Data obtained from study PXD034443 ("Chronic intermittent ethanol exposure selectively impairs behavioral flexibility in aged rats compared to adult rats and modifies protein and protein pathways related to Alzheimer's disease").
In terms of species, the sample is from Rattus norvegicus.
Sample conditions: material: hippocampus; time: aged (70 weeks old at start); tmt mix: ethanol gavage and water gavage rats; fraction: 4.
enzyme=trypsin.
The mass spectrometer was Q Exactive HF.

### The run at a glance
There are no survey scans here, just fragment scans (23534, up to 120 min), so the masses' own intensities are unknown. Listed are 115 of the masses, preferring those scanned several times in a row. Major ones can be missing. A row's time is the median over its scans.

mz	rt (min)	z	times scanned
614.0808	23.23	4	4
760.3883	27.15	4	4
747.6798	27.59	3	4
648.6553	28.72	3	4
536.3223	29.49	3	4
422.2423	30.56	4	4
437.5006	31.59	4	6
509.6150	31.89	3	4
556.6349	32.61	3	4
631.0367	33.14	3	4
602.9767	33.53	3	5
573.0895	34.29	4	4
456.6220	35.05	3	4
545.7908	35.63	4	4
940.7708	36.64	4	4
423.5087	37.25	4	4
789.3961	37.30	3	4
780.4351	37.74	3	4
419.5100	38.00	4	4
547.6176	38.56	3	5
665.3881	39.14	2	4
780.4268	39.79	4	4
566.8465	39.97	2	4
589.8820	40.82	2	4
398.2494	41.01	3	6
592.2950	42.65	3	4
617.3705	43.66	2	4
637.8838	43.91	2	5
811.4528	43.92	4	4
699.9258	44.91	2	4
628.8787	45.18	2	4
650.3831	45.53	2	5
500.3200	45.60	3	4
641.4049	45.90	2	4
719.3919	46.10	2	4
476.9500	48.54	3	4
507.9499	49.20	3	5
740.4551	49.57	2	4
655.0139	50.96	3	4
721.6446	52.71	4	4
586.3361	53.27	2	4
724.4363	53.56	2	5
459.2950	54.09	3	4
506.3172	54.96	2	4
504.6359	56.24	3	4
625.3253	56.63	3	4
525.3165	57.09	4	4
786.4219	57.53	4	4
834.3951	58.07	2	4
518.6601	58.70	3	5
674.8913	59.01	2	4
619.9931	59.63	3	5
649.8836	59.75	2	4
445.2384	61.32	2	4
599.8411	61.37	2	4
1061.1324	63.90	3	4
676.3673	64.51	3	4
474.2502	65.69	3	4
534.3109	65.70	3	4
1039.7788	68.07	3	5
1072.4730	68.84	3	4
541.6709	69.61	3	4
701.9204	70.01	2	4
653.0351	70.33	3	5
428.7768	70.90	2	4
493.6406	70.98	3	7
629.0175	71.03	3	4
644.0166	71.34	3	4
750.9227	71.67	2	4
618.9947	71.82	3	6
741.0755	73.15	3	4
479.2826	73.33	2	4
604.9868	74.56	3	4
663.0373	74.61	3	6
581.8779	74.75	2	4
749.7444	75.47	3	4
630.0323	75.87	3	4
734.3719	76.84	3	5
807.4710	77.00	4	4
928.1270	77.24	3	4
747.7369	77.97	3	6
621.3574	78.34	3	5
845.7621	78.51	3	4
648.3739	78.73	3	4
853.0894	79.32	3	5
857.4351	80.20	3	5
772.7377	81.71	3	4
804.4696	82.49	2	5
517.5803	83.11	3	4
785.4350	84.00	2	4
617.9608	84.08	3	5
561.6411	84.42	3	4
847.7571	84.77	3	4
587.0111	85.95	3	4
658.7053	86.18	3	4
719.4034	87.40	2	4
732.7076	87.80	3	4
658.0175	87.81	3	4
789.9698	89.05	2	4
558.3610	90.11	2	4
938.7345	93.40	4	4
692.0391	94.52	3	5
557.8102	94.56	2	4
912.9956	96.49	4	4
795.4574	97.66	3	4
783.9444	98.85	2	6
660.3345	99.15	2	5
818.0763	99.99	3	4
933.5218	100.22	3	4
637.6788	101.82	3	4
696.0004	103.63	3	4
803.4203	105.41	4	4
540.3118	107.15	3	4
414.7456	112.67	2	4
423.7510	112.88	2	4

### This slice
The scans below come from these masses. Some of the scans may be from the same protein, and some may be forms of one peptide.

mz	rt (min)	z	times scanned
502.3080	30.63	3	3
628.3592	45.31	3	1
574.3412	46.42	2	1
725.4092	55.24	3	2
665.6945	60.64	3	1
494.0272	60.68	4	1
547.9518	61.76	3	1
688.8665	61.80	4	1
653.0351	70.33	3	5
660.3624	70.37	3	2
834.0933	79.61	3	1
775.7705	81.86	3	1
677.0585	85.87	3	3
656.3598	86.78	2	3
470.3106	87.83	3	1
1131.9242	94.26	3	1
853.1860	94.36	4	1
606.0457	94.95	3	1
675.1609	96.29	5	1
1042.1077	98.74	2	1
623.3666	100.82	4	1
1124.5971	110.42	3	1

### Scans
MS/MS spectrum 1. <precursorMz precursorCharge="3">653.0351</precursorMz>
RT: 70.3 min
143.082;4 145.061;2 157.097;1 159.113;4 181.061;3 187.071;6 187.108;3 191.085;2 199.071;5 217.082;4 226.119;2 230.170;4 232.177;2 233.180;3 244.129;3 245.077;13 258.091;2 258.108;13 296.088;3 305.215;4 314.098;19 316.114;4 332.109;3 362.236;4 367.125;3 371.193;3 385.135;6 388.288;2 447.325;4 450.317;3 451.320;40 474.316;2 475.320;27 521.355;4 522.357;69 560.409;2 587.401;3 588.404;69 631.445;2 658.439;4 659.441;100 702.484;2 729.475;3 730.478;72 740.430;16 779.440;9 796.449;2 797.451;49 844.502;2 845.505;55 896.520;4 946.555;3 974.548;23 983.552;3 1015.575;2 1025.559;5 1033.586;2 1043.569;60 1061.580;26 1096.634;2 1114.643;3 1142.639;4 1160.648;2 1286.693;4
Putative peptide: [TMTpro]-GILAADESVGSMAK[TMTpro]
Probability: 99%
Identified fragments: y_1 at 451.320, y_2 at 522.357, y_4 at 740.430, y_5 at 797.451, y_6 at 896.520, y_7 at 983.552, b_1 at 362.236, b_2 at 475.320, b_3 at 588.404, b_4 at 659.441, b_5 at 730.478, b_6 at 845.505, b_7 at 974.548, b_8 at 1061.580, b_9 at 1160.648, y_5-H2O at 779.440, b_8-H2O at 1043.569, b_9-H2O at 1142.639, b_11-H2O at 1286.693, a_2 at 447.325, a_3 at 560.409, a_4 at 631.445, a_5 at 702.484, a_7 at 946.555, a_8 at 1033.586, internal AA at 143.082, internal GS at 145.061, internal VG at 157.097, internal SV-CO at 159.113, internal AD at 187.071, internal SV at 187.108, internal ES-H2O at 199.071, internal ES at 217.082, internal SVG-H2O at 226.119, internal SVG at 244.129, internal DE at 245.077, internal AAD at 258.108, internal DES-H2O at 314.098, internal ADE at 316.114, internal DES at 332.109, internal LAAD at 371.193, cleaved tag at 305.215

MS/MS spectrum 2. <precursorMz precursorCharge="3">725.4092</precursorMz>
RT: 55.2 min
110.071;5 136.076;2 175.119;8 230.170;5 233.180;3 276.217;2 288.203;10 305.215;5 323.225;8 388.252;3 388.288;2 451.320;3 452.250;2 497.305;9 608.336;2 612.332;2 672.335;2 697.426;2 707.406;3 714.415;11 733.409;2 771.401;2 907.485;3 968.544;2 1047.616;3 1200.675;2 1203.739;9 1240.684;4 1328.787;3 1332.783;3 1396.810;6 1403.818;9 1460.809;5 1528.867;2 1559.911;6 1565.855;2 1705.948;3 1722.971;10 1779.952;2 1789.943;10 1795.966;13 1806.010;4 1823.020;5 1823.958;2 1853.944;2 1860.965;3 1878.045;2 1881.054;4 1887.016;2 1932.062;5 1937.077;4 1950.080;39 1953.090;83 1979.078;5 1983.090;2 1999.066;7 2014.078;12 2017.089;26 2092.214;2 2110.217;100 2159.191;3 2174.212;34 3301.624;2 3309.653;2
Putative peptide: [TMTpro]-M[Oxidation]YGVAEGK[TMTpro]PLSELR
Probability: 99%
Identified fragments: y_1 at 175.119, y_2 at 288.203, y_6 at 714.415, y_8 at 1203.739, y_9 at 1332.783, y_10 at 1403.818, y_12 at 1559.911, y_13 at 1722.971, b_1 at 452.250, b_3 at 672.335, b_4 at 771.401, b_8 at 1460.809, b_12 at 1887.016, y_13-NH3 at 1705.948, b_3-CH4SO at 608.336, b_4-CH4SO at 707.406, b_6-CH4SO at 907.485, b_8-CH4SO at 1396.810, b_12-CH4SO at 1823.020, b_13-NH3 at 1983.090, parent at 2174.212, imm(Y) at 136.076, cleaved tag at 305.215

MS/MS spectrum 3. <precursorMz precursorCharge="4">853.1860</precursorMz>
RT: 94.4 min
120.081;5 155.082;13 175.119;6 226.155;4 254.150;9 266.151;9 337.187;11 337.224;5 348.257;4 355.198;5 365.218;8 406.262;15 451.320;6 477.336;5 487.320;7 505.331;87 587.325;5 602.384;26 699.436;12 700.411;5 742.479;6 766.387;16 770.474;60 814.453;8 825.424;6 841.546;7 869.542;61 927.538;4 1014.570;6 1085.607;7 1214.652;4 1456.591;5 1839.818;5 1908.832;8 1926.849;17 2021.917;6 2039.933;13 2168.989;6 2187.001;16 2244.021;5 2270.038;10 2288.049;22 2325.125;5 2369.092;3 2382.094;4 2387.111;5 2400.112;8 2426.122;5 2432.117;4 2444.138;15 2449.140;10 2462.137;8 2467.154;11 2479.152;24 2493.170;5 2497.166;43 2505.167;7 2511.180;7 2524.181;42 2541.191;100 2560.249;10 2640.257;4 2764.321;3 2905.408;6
Putative peptide: [TMTpro]-TVPPAVPGVTFLSGGQSEEEASLNLNAINR and a calcium ion in place of two protons (+37.947 Da), position not fixed by the fragments
Probability: 90%
Identified fragments: y_1 at 175.119, y_5 at 587.325, y_6 at 700.411, y_7 at 814.453, y_8 at 927.538, y_9 at 1014.570, y_10 at 1085.607, y_11 at 1214.652, y_17 at 1839.818, y_18 at 1926.849, y_19 at 2039.933, y_20 at 2187.001, y_21 at 2288.049, y_22 at 2387.111, y_23 at 2444.138, y_24 at 2541.191, y_25 at 2640.257, y_28 at 2905.408, b_1 at 406.262, b_2 at 505.331, b_3 at 602.384, b_4 at 699.436, b_5 at 770.474, b_6 at 869.542, b_20 at 2325.125, y_18-H2O at 1908.832, y_19-H2O at 2021.917, y_20-H2O at 2168.989, y_21-H2O at 2270.038, y_22-H2O at 2369.092, y_23-H2O at 2426.122, y_24-NH3 at 2524.181, b_2-H2O at 487.320, a_2 at 477.336, a_5 at 742.479, a_6 at 841.546, internal PG at 155.082, internal VPG at 254.150, internal PPA at 266.151, internal PGVT at 355.198, internal VPPA at 365.218, imm(F) at 120.081

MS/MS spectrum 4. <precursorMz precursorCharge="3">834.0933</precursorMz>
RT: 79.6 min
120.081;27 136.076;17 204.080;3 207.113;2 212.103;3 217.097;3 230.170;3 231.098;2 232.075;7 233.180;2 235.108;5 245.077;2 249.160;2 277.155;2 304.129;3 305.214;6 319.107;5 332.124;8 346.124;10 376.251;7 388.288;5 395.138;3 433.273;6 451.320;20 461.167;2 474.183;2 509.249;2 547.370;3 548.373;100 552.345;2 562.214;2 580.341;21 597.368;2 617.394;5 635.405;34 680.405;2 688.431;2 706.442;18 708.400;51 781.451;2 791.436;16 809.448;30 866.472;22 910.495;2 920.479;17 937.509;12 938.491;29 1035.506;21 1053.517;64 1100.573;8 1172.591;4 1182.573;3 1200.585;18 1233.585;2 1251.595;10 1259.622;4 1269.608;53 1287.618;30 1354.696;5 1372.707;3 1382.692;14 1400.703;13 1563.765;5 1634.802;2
Putative peptide: [TMTpro]-AGFQTEDFSLYAC[Carbamidomethyl]ASPK[TMTpro]
Probability: 99%
Identified fragments: y_1 at 451.320, y_2 at 548.373, y_3 at 635.405, y_4 at 706.442, y_5 at 866.472, y_6 at 937.509, y_7 at 1100.573, b_1 at 376.251, b_2 at 433.273, b_3 at 580.341, b_4 at 708.400, b_5 at 809.448, b_6 at 938.491, b_7 at 1053.517, b_8 at 1200.585, b_9 at 1287.618, b_10 at 1400.703, b_11 at 1563.765, b_12 at 1634.802, y_3-H2O at 617.394, y_4-H2O at 688.431, b_5-H2O at 791.436, b_6-H2O at 920.479, b_7-H2O at 1035.506, b_8-H2O at 1182.573, b_9-H2O at 1269.608, b_10-H2O at 1382.692, a_3 at 552.345, a_4 at 680.405, a_5 at 781.451, a_6 at 910.495, a_8 at 1172.591, a_9 at 1259.622, a_10 at 1372.707, internal AC[Carbamidomethyl]-CO at 204.080, internal FS-CO at 207.113, internal FS-H2O at 217.097, internal TE at 231.098, internal AC[Carbamidomethyl] at 232.075, internal FS at 235.108, internal ED at 245.077, internal LY-CO at 249.160, internal LY at 277.155, internal C[Carbamidomethyl]AS at 319.107, internal TED at 346.124, internal YAC[Carbamidomethyl] at 395.138, internal QTED at 474.183, imm(F) at 120.081, imm(Y) at 136.076, cleaved tag at 305.214

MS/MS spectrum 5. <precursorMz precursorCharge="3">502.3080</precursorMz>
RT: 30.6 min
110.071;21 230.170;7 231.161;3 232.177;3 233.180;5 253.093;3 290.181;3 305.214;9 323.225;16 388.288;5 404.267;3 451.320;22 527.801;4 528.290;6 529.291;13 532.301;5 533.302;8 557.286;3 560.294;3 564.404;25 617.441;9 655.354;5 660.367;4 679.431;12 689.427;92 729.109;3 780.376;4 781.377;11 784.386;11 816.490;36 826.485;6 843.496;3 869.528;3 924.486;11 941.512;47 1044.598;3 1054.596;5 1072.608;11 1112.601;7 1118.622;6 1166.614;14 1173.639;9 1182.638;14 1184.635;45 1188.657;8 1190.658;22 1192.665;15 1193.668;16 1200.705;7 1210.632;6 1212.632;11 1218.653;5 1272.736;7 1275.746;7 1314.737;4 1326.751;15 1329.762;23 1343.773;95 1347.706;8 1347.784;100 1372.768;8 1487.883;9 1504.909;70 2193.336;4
Putative peptide: [TMTpro]-RLDHDLK[TMTpro]
Probability: 99%
Identified fragments: y_1 at 451.320, y_2 at 564.404, y_3 at 679.431, y_4 at 816.490, y_6 at 1044.598, b_1++ at 231.161, b_3 at 689.427, b_4 at 826.485, b_5 at 941.512, b_6 at 1054.596, b_6++ at 527.801, b_5-NH3 at 924.486, parent at 1504.909, imm(H) at 110.071, cleaved tag at 305.214

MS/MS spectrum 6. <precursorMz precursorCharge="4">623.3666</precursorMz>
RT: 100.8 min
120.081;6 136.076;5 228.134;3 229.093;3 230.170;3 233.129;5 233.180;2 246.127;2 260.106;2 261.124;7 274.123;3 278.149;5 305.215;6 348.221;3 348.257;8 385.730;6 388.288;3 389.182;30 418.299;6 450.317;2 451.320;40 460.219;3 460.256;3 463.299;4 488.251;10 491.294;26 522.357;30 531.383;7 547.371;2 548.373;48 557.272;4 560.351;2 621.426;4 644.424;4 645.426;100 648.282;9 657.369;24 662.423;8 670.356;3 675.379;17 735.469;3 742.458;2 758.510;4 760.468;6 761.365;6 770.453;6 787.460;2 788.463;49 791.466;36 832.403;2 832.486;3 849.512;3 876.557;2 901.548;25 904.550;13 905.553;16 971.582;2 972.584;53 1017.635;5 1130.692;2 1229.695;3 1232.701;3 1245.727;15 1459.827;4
Putative peptide: [TMTpro]-WPSLLAPYQVC[Carbamidomethyl]IIPPK[TMTpro]
Probability: 99%
Identified fragments: y_1 at 451.320, y_2 at 548.373, y_3 at 645.426, y_4 at 758.510, y_7 at 1130.692, b_1 at 491.294, b_3 at 675.379, b_4 at 788.463, b_5 at 901.548, b_6 at 972.584, b_8 at 1232.701, b_10 at 1459.827, b_3-H2O at 657.369, b_4-H2O at 770.453, a_1 at 463.299, a_2 at 560.351, a_4 at 760.468, parent++ at 1245.727, internal QV at 228.134, internal PY-CO at 233.129, internal C[Carbamidomethyl]I-CO at 246.127, internal VC[Carbamidomethyl] at 260.106, internal PY at 261.124, internal C[Carbamidomethyl]I at 274.123, internal PYQ at 389.182, internal APYQ at 460.219, internal PYQV at 488.251, internal PYQVC[Carbamidomethyl] at 648.282, internal PYQVC[Carbamidomethyl]I at 761.365, imm(Y) at 136.076, cleaved tag at 305.215

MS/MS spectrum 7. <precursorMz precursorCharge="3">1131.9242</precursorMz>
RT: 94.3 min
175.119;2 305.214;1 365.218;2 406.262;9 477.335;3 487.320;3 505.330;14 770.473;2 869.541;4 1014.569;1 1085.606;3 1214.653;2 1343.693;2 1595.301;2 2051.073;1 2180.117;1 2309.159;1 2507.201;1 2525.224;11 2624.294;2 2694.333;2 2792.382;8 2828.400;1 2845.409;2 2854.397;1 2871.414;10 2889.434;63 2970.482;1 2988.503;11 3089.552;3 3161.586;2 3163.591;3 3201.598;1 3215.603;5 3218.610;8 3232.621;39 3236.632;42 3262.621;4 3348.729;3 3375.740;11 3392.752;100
Putative peptide: [TMTpro]-TVPPAVPGVTFLSGGQSEEEASLNLNAINR, carrying a sodium ion in place of a proton (+21.982 Da) at an undetermined site
Probability: 40%
Competing matches: something unlisted (prob. 60%)
Identified fragments: y_1 at 175.119, y_9 at 1014.569, y_10 at 1085.606, y_11 at 1214.653, y_12 at 1343.693, y_24 at 2525.224, y_25 at 2624.294, y_27 at 2792.382, y_28 at 2889.434, y_29 at 2988.503, b_1 at 406.262, b_2 at 505.330, b_5 at 770.473, b_6 at 869.541, b_18 at 2051.073, b_19 at 2180.117, b_20 at 2309.159, b_24 at 2694.333, y_24-H2O at 2507.201, y_28-H2O at 2871.414, y_29-H2O at 2970.482, b_2-H2O at 487.320, a_2 at 477.335, internal VPPA at 365.218, cleaved tag at 305.214

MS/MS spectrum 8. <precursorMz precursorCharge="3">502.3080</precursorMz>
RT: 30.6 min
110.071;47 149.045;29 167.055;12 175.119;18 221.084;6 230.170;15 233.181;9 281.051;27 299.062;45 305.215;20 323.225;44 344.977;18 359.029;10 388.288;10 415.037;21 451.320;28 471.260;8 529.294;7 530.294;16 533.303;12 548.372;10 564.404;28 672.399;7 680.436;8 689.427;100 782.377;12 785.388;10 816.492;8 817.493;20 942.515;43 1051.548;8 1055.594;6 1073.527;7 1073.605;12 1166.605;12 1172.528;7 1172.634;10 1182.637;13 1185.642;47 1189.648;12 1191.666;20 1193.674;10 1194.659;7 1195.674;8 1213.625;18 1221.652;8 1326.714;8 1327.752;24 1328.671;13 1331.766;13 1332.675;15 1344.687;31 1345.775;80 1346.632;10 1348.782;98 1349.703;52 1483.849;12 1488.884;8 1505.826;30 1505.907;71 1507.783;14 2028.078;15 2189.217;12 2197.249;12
The same precursor as scan 5 and at about the same time. The peaks in common include that scan's b_3, y_1, y_2 and y_4.
Putative peptide: [TMTpro]-RLDHDLK[TMTpro]
Probability: 80%
Competing matches: something unlisted (prob. 20%)
Identified fragments: y_1 at 451.320, y_2 at 564.404, y_4 at 816.492, b_3 at 689.427, b_5++ at 471.260, b_3-NH3 at 672.399, imm(H) at 110.071, cleaved tag at 305.215

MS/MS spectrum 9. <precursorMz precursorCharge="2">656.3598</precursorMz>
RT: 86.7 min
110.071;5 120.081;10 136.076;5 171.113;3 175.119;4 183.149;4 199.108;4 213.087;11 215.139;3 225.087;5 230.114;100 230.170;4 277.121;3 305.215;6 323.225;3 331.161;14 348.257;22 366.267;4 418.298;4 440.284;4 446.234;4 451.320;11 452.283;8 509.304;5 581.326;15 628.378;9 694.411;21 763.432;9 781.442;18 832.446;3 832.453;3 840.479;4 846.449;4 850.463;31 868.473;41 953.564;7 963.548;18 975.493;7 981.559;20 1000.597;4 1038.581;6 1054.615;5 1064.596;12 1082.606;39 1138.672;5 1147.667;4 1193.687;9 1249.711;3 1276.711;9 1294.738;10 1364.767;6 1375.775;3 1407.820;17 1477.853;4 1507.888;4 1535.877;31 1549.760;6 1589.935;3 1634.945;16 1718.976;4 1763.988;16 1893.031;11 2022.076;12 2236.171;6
Putative peptide: [TMTpro]-FELSSITPN
Probability: 99%
Identified fragments: y_2 at 230.114, y_3 at 331.161, b_1 at 452.283, b_2 at 581.326, b_3 at 694.411, b_4 at 781.442, b_5 at 868.473, b_6 at 981.559, b_7 at 1082.606, y_2-NH3 at 213.087, b_4-H2O at 763.432, b_5-H2O at 850.463, b_6-H2O at 963.548, b_7-H2O at 1064.596, a_5 at 840.479, a_6 at 953.564, a_7 at 1054.615, internal TP-CO at 171.113, internal TP at 199.108, internal IT at 215.139, imm(F) at 120.081, cleaved tag at 305.215

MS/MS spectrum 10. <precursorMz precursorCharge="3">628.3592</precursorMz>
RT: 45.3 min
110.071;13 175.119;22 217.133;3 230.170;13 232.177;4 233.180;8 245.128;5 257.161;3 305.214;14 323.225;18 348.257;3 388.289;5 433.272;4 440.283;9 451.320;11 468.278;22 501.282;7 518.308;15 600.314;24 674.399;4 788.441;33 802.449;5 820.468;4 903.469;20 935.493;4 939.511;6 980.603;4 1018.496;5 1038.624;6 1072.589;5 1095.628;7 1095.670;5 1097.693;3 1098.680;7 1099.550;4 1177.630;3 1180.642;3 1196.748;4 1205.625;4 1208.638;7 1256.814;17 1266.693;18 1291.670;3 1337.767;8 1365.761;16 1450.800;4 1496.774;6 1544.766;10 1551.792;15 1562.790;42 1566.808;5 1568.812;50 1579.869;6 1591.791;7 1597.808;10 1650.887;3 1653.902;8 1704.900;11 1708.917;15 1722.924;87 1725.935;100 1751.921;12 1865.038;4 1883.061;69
Putative peptide: [TMTpro]-QK[TMTpro]DDNGVPFVR
Probability: 99%
Identified fragments: y_1 at 175.119, y_4 at 518.308, y_6 at 674.399, y_7 at 788.441, y_8 at 903.469, y_9 at 1018.496, y_10 at 1450.800, b_1 at 433.272, b_3 at 980.603, b_4 at 1095.628, b_6 at 1266.693, b_7 at 1365.761, y_2-NH3 at 257.161, y_4-NH3 at 501.282, a_7 at 1337.767, parent at 1883.061, cleaved tag at 305.214

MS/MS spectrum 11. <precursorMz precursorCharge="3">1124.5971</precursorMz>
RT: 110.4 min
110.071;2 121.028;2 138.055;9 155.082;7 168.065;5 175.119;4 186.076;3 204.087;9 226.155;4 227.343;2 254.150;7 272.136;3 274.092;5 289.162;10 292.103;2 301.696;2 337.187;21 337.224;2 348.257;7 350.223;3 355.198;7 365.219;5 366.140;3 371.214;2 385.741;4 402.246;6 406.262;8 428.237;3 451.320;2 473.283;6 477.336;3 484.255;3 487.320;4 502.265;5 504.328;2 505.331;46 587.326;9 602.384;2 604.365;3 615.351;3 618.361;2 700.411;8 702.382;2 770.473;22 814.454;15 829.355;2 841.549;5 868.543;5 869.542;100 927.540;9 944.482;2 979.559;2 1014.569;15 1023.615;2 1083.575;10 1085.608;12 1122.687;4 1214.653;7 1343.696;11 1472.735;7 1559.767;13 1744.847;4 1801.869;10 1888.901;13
Relative to scan 3, the neutral mass is about 37.95 Da lighter. Shared peaks include scan 3's y_1, y_5, y_6, y_7, y_8, y_9, y_10 and y_11. Moved by the same mass: that scan's y_17 to 1801.869, y_18 to 1888.901.
Putative peptide: [TMTpro]-TVPPAVPGVTFLSGGQSEEEASLNLNAINR
Probability: 99%
Identified fragments: y_1 at 175.119, y_2 at 289.162, y_3 at 402.246, y_4 at 473.283, y_5 at 587.326, y_6 at 700.411, y_7 at 814.454, y_8 at 927.540, y_9 at 1014.569, y_10 at 1085.608, y_11 at 1214.653, y_12 at 1343.696, y_13 at 1472.735, y_14 at 1559.767, y_16 at 1744.847, y_17 at 1801.869, y_18 at 1888.901, b_1 at 406.262, b_2 at 505.331, b_3 at 602.384, b_5 at 770.473, b_6 at 869.542, b_8 at 1023.615, b_9 at 1122.687, y_2-NH3 at 272.136, b_2-H2O at 487.320, a_2 at 477.336, a_6 at 841.549, internal PG at 155.082, internal VPG at 254.150, internal PGVT at 355.198, internal VPPA at 365.219, internal PGVTF at 502.265, internal PGVTFL at 615.351

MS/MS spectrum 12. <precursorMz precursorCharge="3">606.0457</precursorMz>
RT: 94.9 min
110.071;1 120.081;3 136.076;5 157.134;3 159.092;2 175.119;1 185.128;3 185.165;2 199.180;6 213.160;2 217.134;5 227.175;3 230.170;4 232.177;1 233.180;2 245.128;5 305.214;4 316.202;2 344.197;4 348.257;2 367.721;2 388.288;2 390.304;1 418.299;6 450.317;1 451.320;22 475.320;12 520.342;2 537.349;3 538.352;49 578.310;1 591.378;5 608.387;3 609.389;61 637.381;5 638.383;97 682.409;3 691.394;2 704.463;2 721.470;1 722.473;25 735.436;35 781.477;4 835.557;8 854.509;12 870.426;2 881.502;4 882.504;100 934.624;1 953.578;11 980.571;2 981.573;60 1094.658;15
Putative peptide: [TMTpro]-LGYPFVIIASK[TMTpro]
Probability: 99%
Identified fragments: y_1 at 451.320, y_2 at 538.352, y_3 at 609.389, y_4 at 722.473, y_5 at 835.557, y_6 at 934.624, b_1 at 418.299, b_2 at 475.320, b_3 at 638.383, b_4 at 735.436, b_5 at 882.504, b_6 at 981.573, b_7 at 1094.658, y_2-H2O at 520.342, y_3-H2O at 591.378, y_4-H2O at 704.463, a_1 at 390.304, a_5 at 854.509, a_6 at 953.578, internal IA-CO at 157.134, internal IA at 185.128, internal VI-CO at 185.165, internal II-CO at 199.180, internal VI at 213.160, internal PF-CO at 217.134, internal II at 227.175, internal PF at 245.128, internal PFV at 344.197, imm(F) at 120.081, imm(Y) at 136.076, cleaved tag at 305.214

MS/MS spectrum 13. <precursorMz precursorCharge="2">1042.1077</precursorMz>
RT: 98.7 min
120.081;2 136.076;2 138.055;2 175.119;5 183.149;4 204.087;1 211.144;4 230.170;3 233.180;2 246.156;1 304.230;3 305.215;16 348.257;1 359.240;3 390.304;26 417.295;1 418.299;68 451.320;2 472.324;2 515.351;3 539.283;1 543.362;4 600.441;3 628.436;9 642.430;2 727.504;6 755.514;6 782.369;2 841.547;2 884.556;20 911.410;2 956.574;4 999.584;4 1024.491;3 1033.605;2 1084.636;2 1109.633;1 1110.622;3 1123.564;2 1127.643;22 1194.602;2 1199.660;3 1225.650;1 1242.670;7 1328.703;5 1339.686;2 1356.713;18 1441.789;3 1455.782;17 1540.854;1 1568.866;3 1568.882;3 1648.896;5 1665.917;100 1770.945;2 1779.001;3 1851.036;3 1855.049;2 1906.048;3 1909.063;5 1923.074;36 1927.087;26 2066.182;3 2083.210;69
Putative peptide: [TMTpro]-LPIVNDQDELVAIIAR
Probability: 99%
Identified fragments: y_1 at 175.119, y_2 at 246.156, y_3 at 359.240, y_4 at 472.324, y_5 at 543.362, y_6 at 642.430, y_7 at 755.514, y_8 at 884.556, y_9 at 999.584, y_10 at 1127.643, y_11 at 1242.670, y_12 at 1356.713, y_13 at 1455.782, y_14 at 1568.866, y_15 at 1665.917, b_1 at 418.299, b_2 at 515.351, b_3 at 628.436, b_4 at 727.504, b_5 at 841.547, b_6 at 956.574, b_7 at 1084.636, b_8 at 1199.660, b_9 at 1328.703, b_10 at 1441.789, b_11 at 1540.854, y_10-H2O at 1109.633, y_10-NH3 at 1110.622, y_11-NH3 at 1225.650, y_12-NH3 at 1339.686, y_15-NH3 at 1648.896, a_1 at 390.304, a_3 at 600.441, parent-NH3++ at 1033.605, parent at 2083.210, internal PI-CO at 183.149, internal PI at 211.144, internal PIVND at 539.283, cleaved tag at 305.215

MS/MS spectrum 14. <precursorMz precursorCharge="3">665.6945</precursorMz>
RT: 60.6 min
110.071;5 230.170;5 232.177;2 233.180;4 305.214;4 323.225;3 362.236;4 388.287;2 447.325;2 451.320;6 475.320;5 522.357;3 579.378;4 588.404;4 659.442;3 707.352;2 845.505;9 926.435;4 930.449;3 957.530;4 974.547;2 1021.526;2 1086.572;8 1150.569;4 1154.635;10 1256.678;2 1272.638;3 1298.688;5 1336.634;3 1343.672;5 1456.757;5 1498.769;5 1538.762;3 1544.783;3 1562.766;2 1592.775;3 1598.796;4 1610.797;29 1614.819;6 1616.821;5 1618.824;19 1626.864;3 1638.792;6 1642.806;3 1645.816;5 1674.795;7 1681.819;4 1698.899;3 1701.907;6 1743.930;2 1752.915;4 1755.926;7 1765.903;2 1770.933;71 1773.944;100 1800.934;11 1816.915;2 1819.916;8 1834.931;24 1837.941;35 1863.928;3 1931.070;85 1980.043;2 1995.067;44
Putative peptide: unknown

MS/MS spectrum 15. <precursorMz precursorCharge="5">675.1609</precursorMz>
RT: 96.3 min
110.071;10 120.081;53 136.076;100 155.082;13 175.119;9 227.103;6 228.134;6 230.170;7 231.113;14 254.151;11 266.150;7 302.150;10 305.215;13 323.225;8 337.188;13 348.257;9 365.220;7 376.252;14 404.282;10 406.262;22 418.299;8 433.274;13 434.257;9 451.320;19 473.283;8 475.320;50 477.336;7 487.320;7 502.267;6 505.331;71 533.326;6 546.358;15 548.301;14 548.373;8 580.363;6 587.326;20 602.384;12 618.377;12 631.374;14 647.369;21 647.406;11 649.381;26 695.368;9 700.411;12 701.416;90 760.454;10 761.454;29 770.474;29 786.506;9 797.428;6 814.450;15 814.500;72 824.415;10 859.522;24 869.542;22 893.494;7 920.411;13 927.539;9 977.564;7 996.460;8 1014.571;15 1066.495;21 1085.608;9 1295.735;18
Same neutral mass as scan 11, in a different charge state, but 14 min earlier. Recurring here: that scan's y_1, y_4, y_5, y_6, y_7, y_8, y_9 and y_10.
Putative peptide: [TMTpro]-TVPPAVPGVTFLSGGQSEEEASLNLNAINR
Probability: 90%
Identified fragments: y_1 at 175.119, y_4 at 473.283, y_5 at 587.326, y_6 at 700.411, y_7 at 814.450, y_8 at 927.539, y_9 at 1014.571, y_10 at 1085.608, b_1 at 406.262, b_2 at 505.331, b_3 at 602.384, b_5 at 770.474, b_6 at 869.542, y_7-NH3 at 797.428, b_2-H2O at 487.320, a_2 at 477.336, internal VPG at 254.151, internal PPA at 266.150, internal VPPA at 365.220, internal PGVTF at 502.267, imm(F) at 120.081, cleaved tag at 305.215

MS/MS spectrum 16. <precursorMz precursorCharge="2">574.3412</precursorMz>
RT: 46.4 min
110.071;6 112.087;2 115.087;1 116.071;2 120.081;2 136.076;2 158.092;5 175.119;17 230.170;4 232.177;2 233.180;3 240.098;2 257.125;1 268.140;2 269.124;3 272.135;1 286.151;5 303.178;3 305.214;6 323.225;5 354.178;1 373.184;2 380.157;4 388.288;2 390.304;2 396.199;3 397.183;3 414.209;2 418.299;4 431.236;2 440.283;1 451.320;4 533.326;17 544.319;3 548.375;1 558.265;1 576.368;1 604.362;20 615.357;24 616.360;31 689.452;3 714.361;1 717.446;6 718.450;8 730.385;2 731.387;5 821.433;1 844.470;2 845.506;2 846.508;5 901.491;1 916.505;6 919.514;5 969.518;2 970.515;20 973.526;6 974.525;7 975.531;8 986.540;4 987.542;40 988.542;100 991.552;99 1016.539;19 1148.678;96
Putative peptide: [TMTpro]-LDALQQR
Probability: 99%
Identified fragments: y_1 at 175.119, y_2 at 303.178, y_3 at 431.236, y_4 at 544.319, y_5 at 615.357, y_6 at 730.385, b_1 at 418.299, b_2 at 533.326, b_3 at 604.362, b_4 at 717.446, b_5 at 845.506, y_1-NH3 at 158.092, y_2-NH3 at 286.151, y_3-NH3 at 414.209, a_1 at 390.304, a_3 at 576.368, a_4 at 689.452, imm(R-NH3) at 112.087, cleaved tag at 305.214

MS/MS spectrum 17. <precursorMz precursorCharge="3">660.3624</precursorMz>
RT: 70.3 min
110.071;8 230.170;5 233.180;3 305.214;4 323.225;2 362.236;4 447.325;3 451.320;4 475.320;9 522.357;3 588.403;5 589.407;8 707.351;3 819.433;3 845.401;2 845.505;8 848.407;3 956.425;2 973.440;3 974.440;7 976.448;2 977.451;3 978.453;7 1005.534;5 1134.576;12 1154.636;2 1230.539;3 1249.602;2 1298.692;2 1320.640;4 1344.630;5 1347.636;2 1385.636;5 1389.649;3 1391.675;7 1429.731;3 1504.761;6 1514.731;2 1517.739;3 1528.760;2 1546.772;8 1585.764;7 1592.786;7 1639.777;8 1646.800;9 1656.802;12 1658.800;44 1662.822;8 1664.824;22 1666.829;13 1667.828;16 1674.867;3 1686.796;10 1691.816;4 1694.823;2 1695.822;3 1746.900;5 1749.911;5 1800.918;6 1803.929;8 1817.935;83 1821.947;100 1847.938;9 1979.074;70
Putative peptide: no reliable match

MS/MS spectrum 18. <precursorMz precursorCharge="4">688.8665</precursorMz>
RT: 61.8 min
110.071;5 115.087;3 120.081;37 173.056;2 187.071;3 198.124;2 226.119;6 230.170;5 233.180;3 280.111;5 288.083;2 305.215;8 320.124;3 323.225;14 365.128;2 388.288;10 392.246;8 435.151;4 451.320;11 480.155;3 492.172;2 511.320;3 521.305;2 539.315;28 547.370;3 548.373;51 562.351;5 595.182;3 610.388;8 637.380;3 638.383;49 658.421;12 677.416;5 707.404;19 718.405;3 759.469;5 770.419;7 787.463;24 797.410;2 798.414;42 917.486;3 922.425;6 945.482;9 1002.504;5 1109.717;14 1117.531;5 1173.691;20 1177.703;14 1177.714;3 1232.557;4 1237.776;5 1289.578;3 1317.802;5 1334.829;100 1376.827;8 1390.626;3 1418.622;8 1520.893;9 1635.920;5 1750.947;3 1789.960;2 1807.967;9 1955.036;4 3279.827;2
Putative peptide: [TMTpro]-SFVC[Carbamidomethyl]FGDDGEPQK[TMTpro]EPK[TMTpro]
Probability: 99%
Identified fragments: y_1 at 451.320, y_2 at 548.373, y_3 at 677.416, y_4 at 1109.717, y_5 at 1237.776, y_6 at 1334.829, y_8 at 1520.893, y_9 at 1635.920, y_10 at 1750.947, y_11 at 1807.967, y_12 at 1955.036, b_1 at 392.246, b_2 at 539.315, b_3 at 638.383, b_4 at 798.414, b_5 at 945.482, b_6 at 1002.504, b_7 at 1117.531, b_8 at 1232.557, b_9 at 1289.578, b_10 at 1418.622, y_6-NH3 at 1317.802, y_11-H2O at 1789.960, b_2-H2O at 521.305, a_2 at 511.320, a_3 at 610.388, a_4 at 770.419, a_5 at 917.486, a_10 at 1390.626, internal GD at 173.056, internal GE at 187.071, internal PQ-CO at 198.124, internal PQ at 226.119, internal GDD at 288.083, internal FGD at 320.124, internal C[Carbamidomethyl]FG at 365.128, internal FGDD at 435.151, internal C[Carbamidomethyl]FGD at 480.155, internal K[TMTpro]E at 562.351, internal PQK[TMTpro] at 658.421, internal EPQK[TMTpro] at 787.463, imm(F) at 120.081, cleaved tag at 305.215

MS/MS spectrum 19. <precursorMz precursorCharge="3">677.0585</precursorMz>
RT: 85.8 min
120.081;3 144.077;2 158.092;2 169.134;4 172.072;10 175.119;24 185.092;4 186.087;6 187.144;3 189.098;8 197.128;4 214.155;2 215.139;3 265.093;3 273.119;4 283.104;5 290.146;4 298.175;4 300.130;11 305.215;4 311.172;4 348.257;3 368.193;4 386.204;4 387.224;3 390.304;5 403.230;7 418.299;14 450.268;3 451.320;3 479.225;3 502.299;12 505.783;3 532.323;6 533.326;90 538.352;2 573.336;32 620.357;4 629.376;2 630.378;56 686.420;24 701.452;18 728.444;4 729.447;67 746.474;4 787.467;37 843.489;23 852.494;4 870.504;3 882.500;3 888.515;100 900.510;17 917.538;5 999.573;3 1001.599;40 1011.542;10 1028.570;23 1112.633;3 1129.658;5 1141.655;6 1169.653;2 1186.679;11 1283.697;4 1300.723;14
Putative peptide: [TMTpro]-IDPVNGQITTIAVLDR
Probability: 99%
Identified fragments: y_1 at 175.119, y_2 at 290.146, y_3 at 403.230, y_4 at 502.299, y_5 at 573.336, y_6 at 686.420, y_7 at 787.467, y_8 at 888.515, y_9 at 1001.599, y_10 at 1129.658, y_11 at 1186.679, y_12 at 1300.723, b_1 at 418.299, b_2 at 533.326, b_3 at 630.378, b_4 at 729.447, b_5 at 843.489, b_6 at 900.510, b_7 at 1028.570, b_8 at 1141.655, y_1-NH3 at 158.092, y_2-NH3 at 273.119, y_3-NH3 at 386.204, y_8-H2O at 870.504, y_10-NH3 at 1112.633, y_11-NH3 at 1169.653, y_12-NH3 at 1283.697, b_6-H2O at 882.500, b_7-NH3 at 1011.542, a_1 at 390.304, a_4 at 701.452, internal NG-CO at 144.077, internal PV-CO at 169.134, internal NG at 172.072, internal GQ at 186.087, internal IT-CO at 187.144, internal PV at 197.128, internal IT at 215.139, internal NGQ at 300.130, internal PVN at 311.172, internal PVNG at 368.193, internal TTIA at 387.224, cleaved tag at 305.215

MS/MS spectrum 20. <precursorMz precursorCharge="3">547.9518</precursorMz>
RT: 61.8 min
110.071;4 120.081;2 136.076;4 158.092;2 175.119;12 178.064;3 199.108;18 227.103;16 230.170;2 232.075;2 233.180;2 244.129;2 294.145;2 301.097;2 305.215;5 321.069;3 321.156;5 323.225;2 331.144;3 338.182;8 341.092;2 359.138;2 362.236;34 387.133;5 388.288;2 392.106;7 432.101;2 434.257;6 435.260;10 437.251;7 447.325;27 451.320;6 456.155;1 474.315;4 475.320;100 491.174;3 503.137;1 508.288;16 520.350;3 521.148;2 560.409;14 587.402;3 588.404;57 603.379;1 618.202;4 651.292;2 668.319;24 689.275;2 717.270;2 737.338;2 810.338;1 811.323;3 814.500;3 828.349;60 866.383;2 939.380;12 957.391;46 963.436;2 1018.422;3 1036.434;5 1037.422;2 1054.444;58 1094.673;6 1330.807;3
Putative peptide: [TMTpro]-GLIPEC[Carbamidomethyl]C[Carbamidomethyl]AVYR
Probability: 99%
Identified fragments: y_1 at 175.119, y_2 at 338.182, y_3 at 437.251, y_4 at 508.288, y_5 at 668.319, y_6 at 828.349, y_7 at 957.391, y_8 at 1054.444, b_1 at 362.236, b_2 at 475.320, b_3 at 588.404, b_5 at 814.500, y_1-NH3 at 158.092, y_2-NH3 at 321.156, y_5-NH3 at 651.292, y_6-NH3 at 811.323, y_7-H2O at 939.380, y_8-H2O at 1036.434, y_8-NH3 at 1037.422, a_2 at 447.325, a_3 at 560.409, internal PE-CO at 199.108, internal PE at 227.103, internal C[Carbamidomethyl]A at 232.075, internal C[Carbamidomethyl]C[Carbamidomethyl] at 321.069, internal C[Carbamidomethyl]AV at 331.144, internal PEC[Carbamidomethyl] at 387.133, internal C[Carbamidomethyl]C[Carbamidomethyl]A at 392.106, internal C[Carbamidomethyl]C[Carbamidomethyl]AV at 491.174, internal EC[Carbamidomethyl]C[Carbamidomethyl]A at 521.148, internal PEC[Carbamidomethyl]C[Carbamidomethyl]A at 618.202, internal PEC[Carbamidomethyl]C[Carbamidomethyl]AV at 717.270, imm(Y) at 136.076, cleaved tag at 305.215

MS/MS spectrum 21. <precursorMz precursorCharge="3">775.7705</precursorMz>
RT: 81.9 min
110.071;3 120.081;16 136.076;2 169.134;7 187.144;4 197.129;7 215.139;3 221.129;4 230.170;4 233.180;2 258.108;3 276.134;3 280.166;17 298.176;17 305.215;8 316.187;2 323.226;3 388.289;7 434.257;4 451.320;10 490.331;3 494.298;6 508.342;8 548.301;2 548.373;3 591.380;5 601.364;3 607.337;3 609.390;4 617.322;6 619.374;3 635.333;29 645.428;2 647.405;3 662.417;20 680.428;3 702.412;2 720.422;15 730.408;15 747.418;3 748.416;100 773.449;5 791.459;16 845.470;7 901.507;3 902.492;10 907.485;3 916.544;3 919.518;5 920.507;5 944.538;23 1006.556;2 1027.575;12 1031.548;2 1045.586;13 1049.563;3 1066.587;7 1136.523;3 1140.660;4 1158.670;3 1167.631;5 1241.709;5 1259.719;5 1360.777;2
Putative peptide: no peptide assigned

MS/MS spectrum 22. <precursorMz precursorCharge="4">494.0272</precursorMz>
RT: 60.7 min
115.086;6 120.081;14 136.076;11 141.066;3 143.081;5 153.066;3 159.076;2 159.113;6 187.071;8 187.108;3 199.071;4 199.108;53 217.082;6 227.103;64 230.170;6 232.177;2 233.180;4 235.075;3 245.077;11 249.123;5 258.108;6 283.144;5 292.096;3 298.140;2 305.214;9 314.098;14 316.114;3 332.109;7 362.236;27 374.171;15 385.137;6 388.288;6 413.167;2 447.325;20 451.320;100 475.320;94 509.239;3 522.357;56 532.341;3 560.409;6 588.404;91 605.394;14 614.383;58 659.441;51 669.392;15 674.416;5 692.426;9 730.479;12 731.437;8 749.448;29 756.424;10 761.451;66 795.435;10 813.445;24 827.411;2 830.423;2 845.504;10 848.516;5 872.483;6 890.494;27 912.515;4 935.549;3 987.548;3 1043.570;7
Compared with scan 1, the neutral mass is about 16.00 Da heavier. The peaks in common include that scan's b_1, b_2, b_3, b_4, b_5, b_6, y_1 and y_2. Moved by the same mass: scan 1's y_4 to 756.424, y_5 to 813.445, y_6 to 912.515.
Putative peptide: [TMTpro]-GILAADESVGSM[Oxidation]AK[TMTpro]
Probability: 99%
Identified fragments: y_1 at 451.320, y_2 at 522.357, y_3 at 669.392, y_4 at 756.424, y_5 at 813.445, y_6 at 912.515, b_1 at 362.236, b_2 at 475.320, b_3 at 588.404, b_4 at 659.441, b_5 at 730.479, b_6 at 845.504, y_3-CH4SO at 605.394, y_4-CH4SO at 692.426, y_5-CH4SO at 749.448, y_5-H2O at 795.435, y_6-CH4SO at 848.516, y_7-CH4SO at 935.549, b_8-H2O at 1043.570, a_2 at 447.325, a_3 at 560.409, internal AA-CO at 115.086, internal AA at 143.081, internal AD-CO at 159.076, internal SV-CO at 159.113, internal AD at 187.071, internal SV at 187.108, internal ES-H2O at 199.071, internal ES at 217.082, internal SM[Oxidation] at 235.075, internal DE at 245.077, internal AAD at 258.108, internal GSM[Oxidation] at 292.096, internal DES-H2O at 314.098, internal ADE at 316.114, internal DES at 332.109, cleaved tag at 305.214

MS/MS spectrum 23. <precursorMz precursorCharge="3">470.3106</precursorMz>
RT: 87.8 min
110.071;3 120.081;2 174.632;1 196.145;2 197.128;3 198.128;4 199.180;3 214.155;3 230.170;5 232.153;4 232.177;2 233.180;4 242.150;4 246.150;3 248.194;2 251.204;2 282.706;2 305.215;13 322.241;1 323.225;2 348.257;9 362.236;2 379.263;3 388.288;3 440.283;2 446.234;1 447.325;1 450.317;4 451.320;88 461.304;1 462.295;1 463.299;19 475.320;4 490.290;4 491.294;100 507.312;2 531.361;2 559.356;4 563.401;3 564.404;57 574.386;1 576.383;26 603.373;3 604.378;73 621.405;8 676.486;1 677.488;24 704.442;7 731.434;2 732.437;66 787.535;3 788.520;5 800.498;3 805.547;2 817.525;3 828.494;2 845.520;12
Putative peptide: [TMTpro]-WLAGLLK[TMTpro]
Probability: 50%
Competing matches: [TMTpro]-WIAGIIK[TMTpro] (prob. 50%)
Identified fragments (top candidate): y_1 at 451.320, y_2 at 564.404, y_2++ at 282.706, y_3 at 677.488, y_5 at 805.547, b_1 at 491.294, b_2 at 604.378, b_4 at 732.437, b_5 at 845.520, y_5-NH3 at 788.520, a_1 at 463.299, a_2 at 576.383, a_4 at 704.442, a_5 at 817.525, internal LAG at 242.150, cleaved tag at 305.215

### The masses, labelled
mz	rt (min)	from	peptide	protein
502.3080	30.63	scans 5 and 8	[TMTpro]-RLDHDLK[TMTpro]	Armc8
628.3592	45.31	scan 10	[TMTpro]-QK[TMTpro]DDNGVPFVR	Aldoc
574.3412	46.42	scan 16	[TMTpro]-LDALQQR	Braf
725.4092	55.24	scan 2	[TMTpro]-M[Oxidation]YGVAEGK[TMTpro]PLSELR	Tigar
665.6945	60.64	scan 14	unlabelled	-
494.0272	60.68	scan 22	[TMTpro]-GILAADESVGSM[Oxidation]AK[TMTpro]	Aldoc
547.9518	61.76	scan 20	[TMTpro]-GLIPEC[Carbamidomethyl]C[Carbamidomethyl]AVYR	Braf
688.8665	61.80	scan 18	[TMTpro]-SFVC[Carbamidomethyl]FGDDGEPQK[TMTpro]EPK[TMTpro]	Camsap2
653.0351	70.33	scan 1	[TMTpro]-GILAADESVGSMAK[TMTpro]	Aldoc
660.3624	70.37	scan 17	unlabelled	-
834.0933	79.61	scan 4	[TMTpro]-AGFQTEDFSLYAC[Carbamidomethyl]ASPK[TMTpro]	Braf
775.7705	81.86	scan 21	unlabelled	-
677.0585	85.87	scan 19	[TMTpro]-IDPVNGQITTIAVLDR	Cdh2
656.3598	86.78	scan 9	[TMTpro]-FELSSITPN	Tigar
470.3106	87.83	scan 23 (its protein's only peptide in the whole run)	[TMTpro]-WLAGLLK[TMTpro] (I or L uncertain)	Lgsn (rests on one peptide)
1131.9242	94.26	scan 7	[TMTpro]-TVPPAVPGVTFLSGGQSEEEASLNLNAINR with a sodium ion in place of a proton (+21.982 Da); the site is not settled (only a guess)	Aldoc, if the peptide is right
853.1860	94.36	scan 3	[TMTpro]-TVPPAVPGVTFLSGGQSEEEASLNLNAINR plus a calcium ion in place of two protons (+37.947 Da), site not determined	Aldoc
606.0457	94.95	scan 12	[TMTpro]-LGYPFVIIASK[TMTpro]	Pars2
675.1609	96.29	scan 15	[TMTpro]-TVPPAVPGVTFLSGGQSEEEASLNLNAINR	Aldoc
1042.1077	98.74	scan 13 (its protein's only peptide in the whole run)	[TMTpro]-LPIVNDQDELVAIIAR	Impdh1 (rests on one peptide)
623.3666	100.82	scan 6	[TMTpro]-WPSLLAPYQVC[Carbamidomethyl]IIPPK[TMTpro]	Pars2
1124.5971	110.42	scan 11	[TMTpro]-TVPPAVPGVTFLSGGQSEEEASLNLNAINR	Aldoc

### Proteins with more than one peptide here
- Scans 1, 3, 10, 11, 15 and 22: 3 peptides of Fructose-bisphosphate aldolase C (Aldoc, P09117). These scans cover residues 29-42, 86-96 and 260-289 of its 363 residues. Scan 7 may belong here too.
- Scans 2 and 9: 2 peptides of Fructose-2,6-bisphosphatase TIGAR (Tigar, A0A0G2K8S8). These scans cover residues 91-104 and 224-232 of its 268 residues.
- Scans 4, 16 and 20: 3 peptides of non-specific serine/threonine protein kinase (Braf, A0ABK0LDY4). These scans cover residues 105-111, 205-215 and 806-822 of its 837 residues.
- Scans 6 and 12: 2 peptides of Probable proline--tRNA ligase, mitochondrial (Pars2, Q5M7W7). These scans cover residues 363-378 and 428-438 of its 475 residues.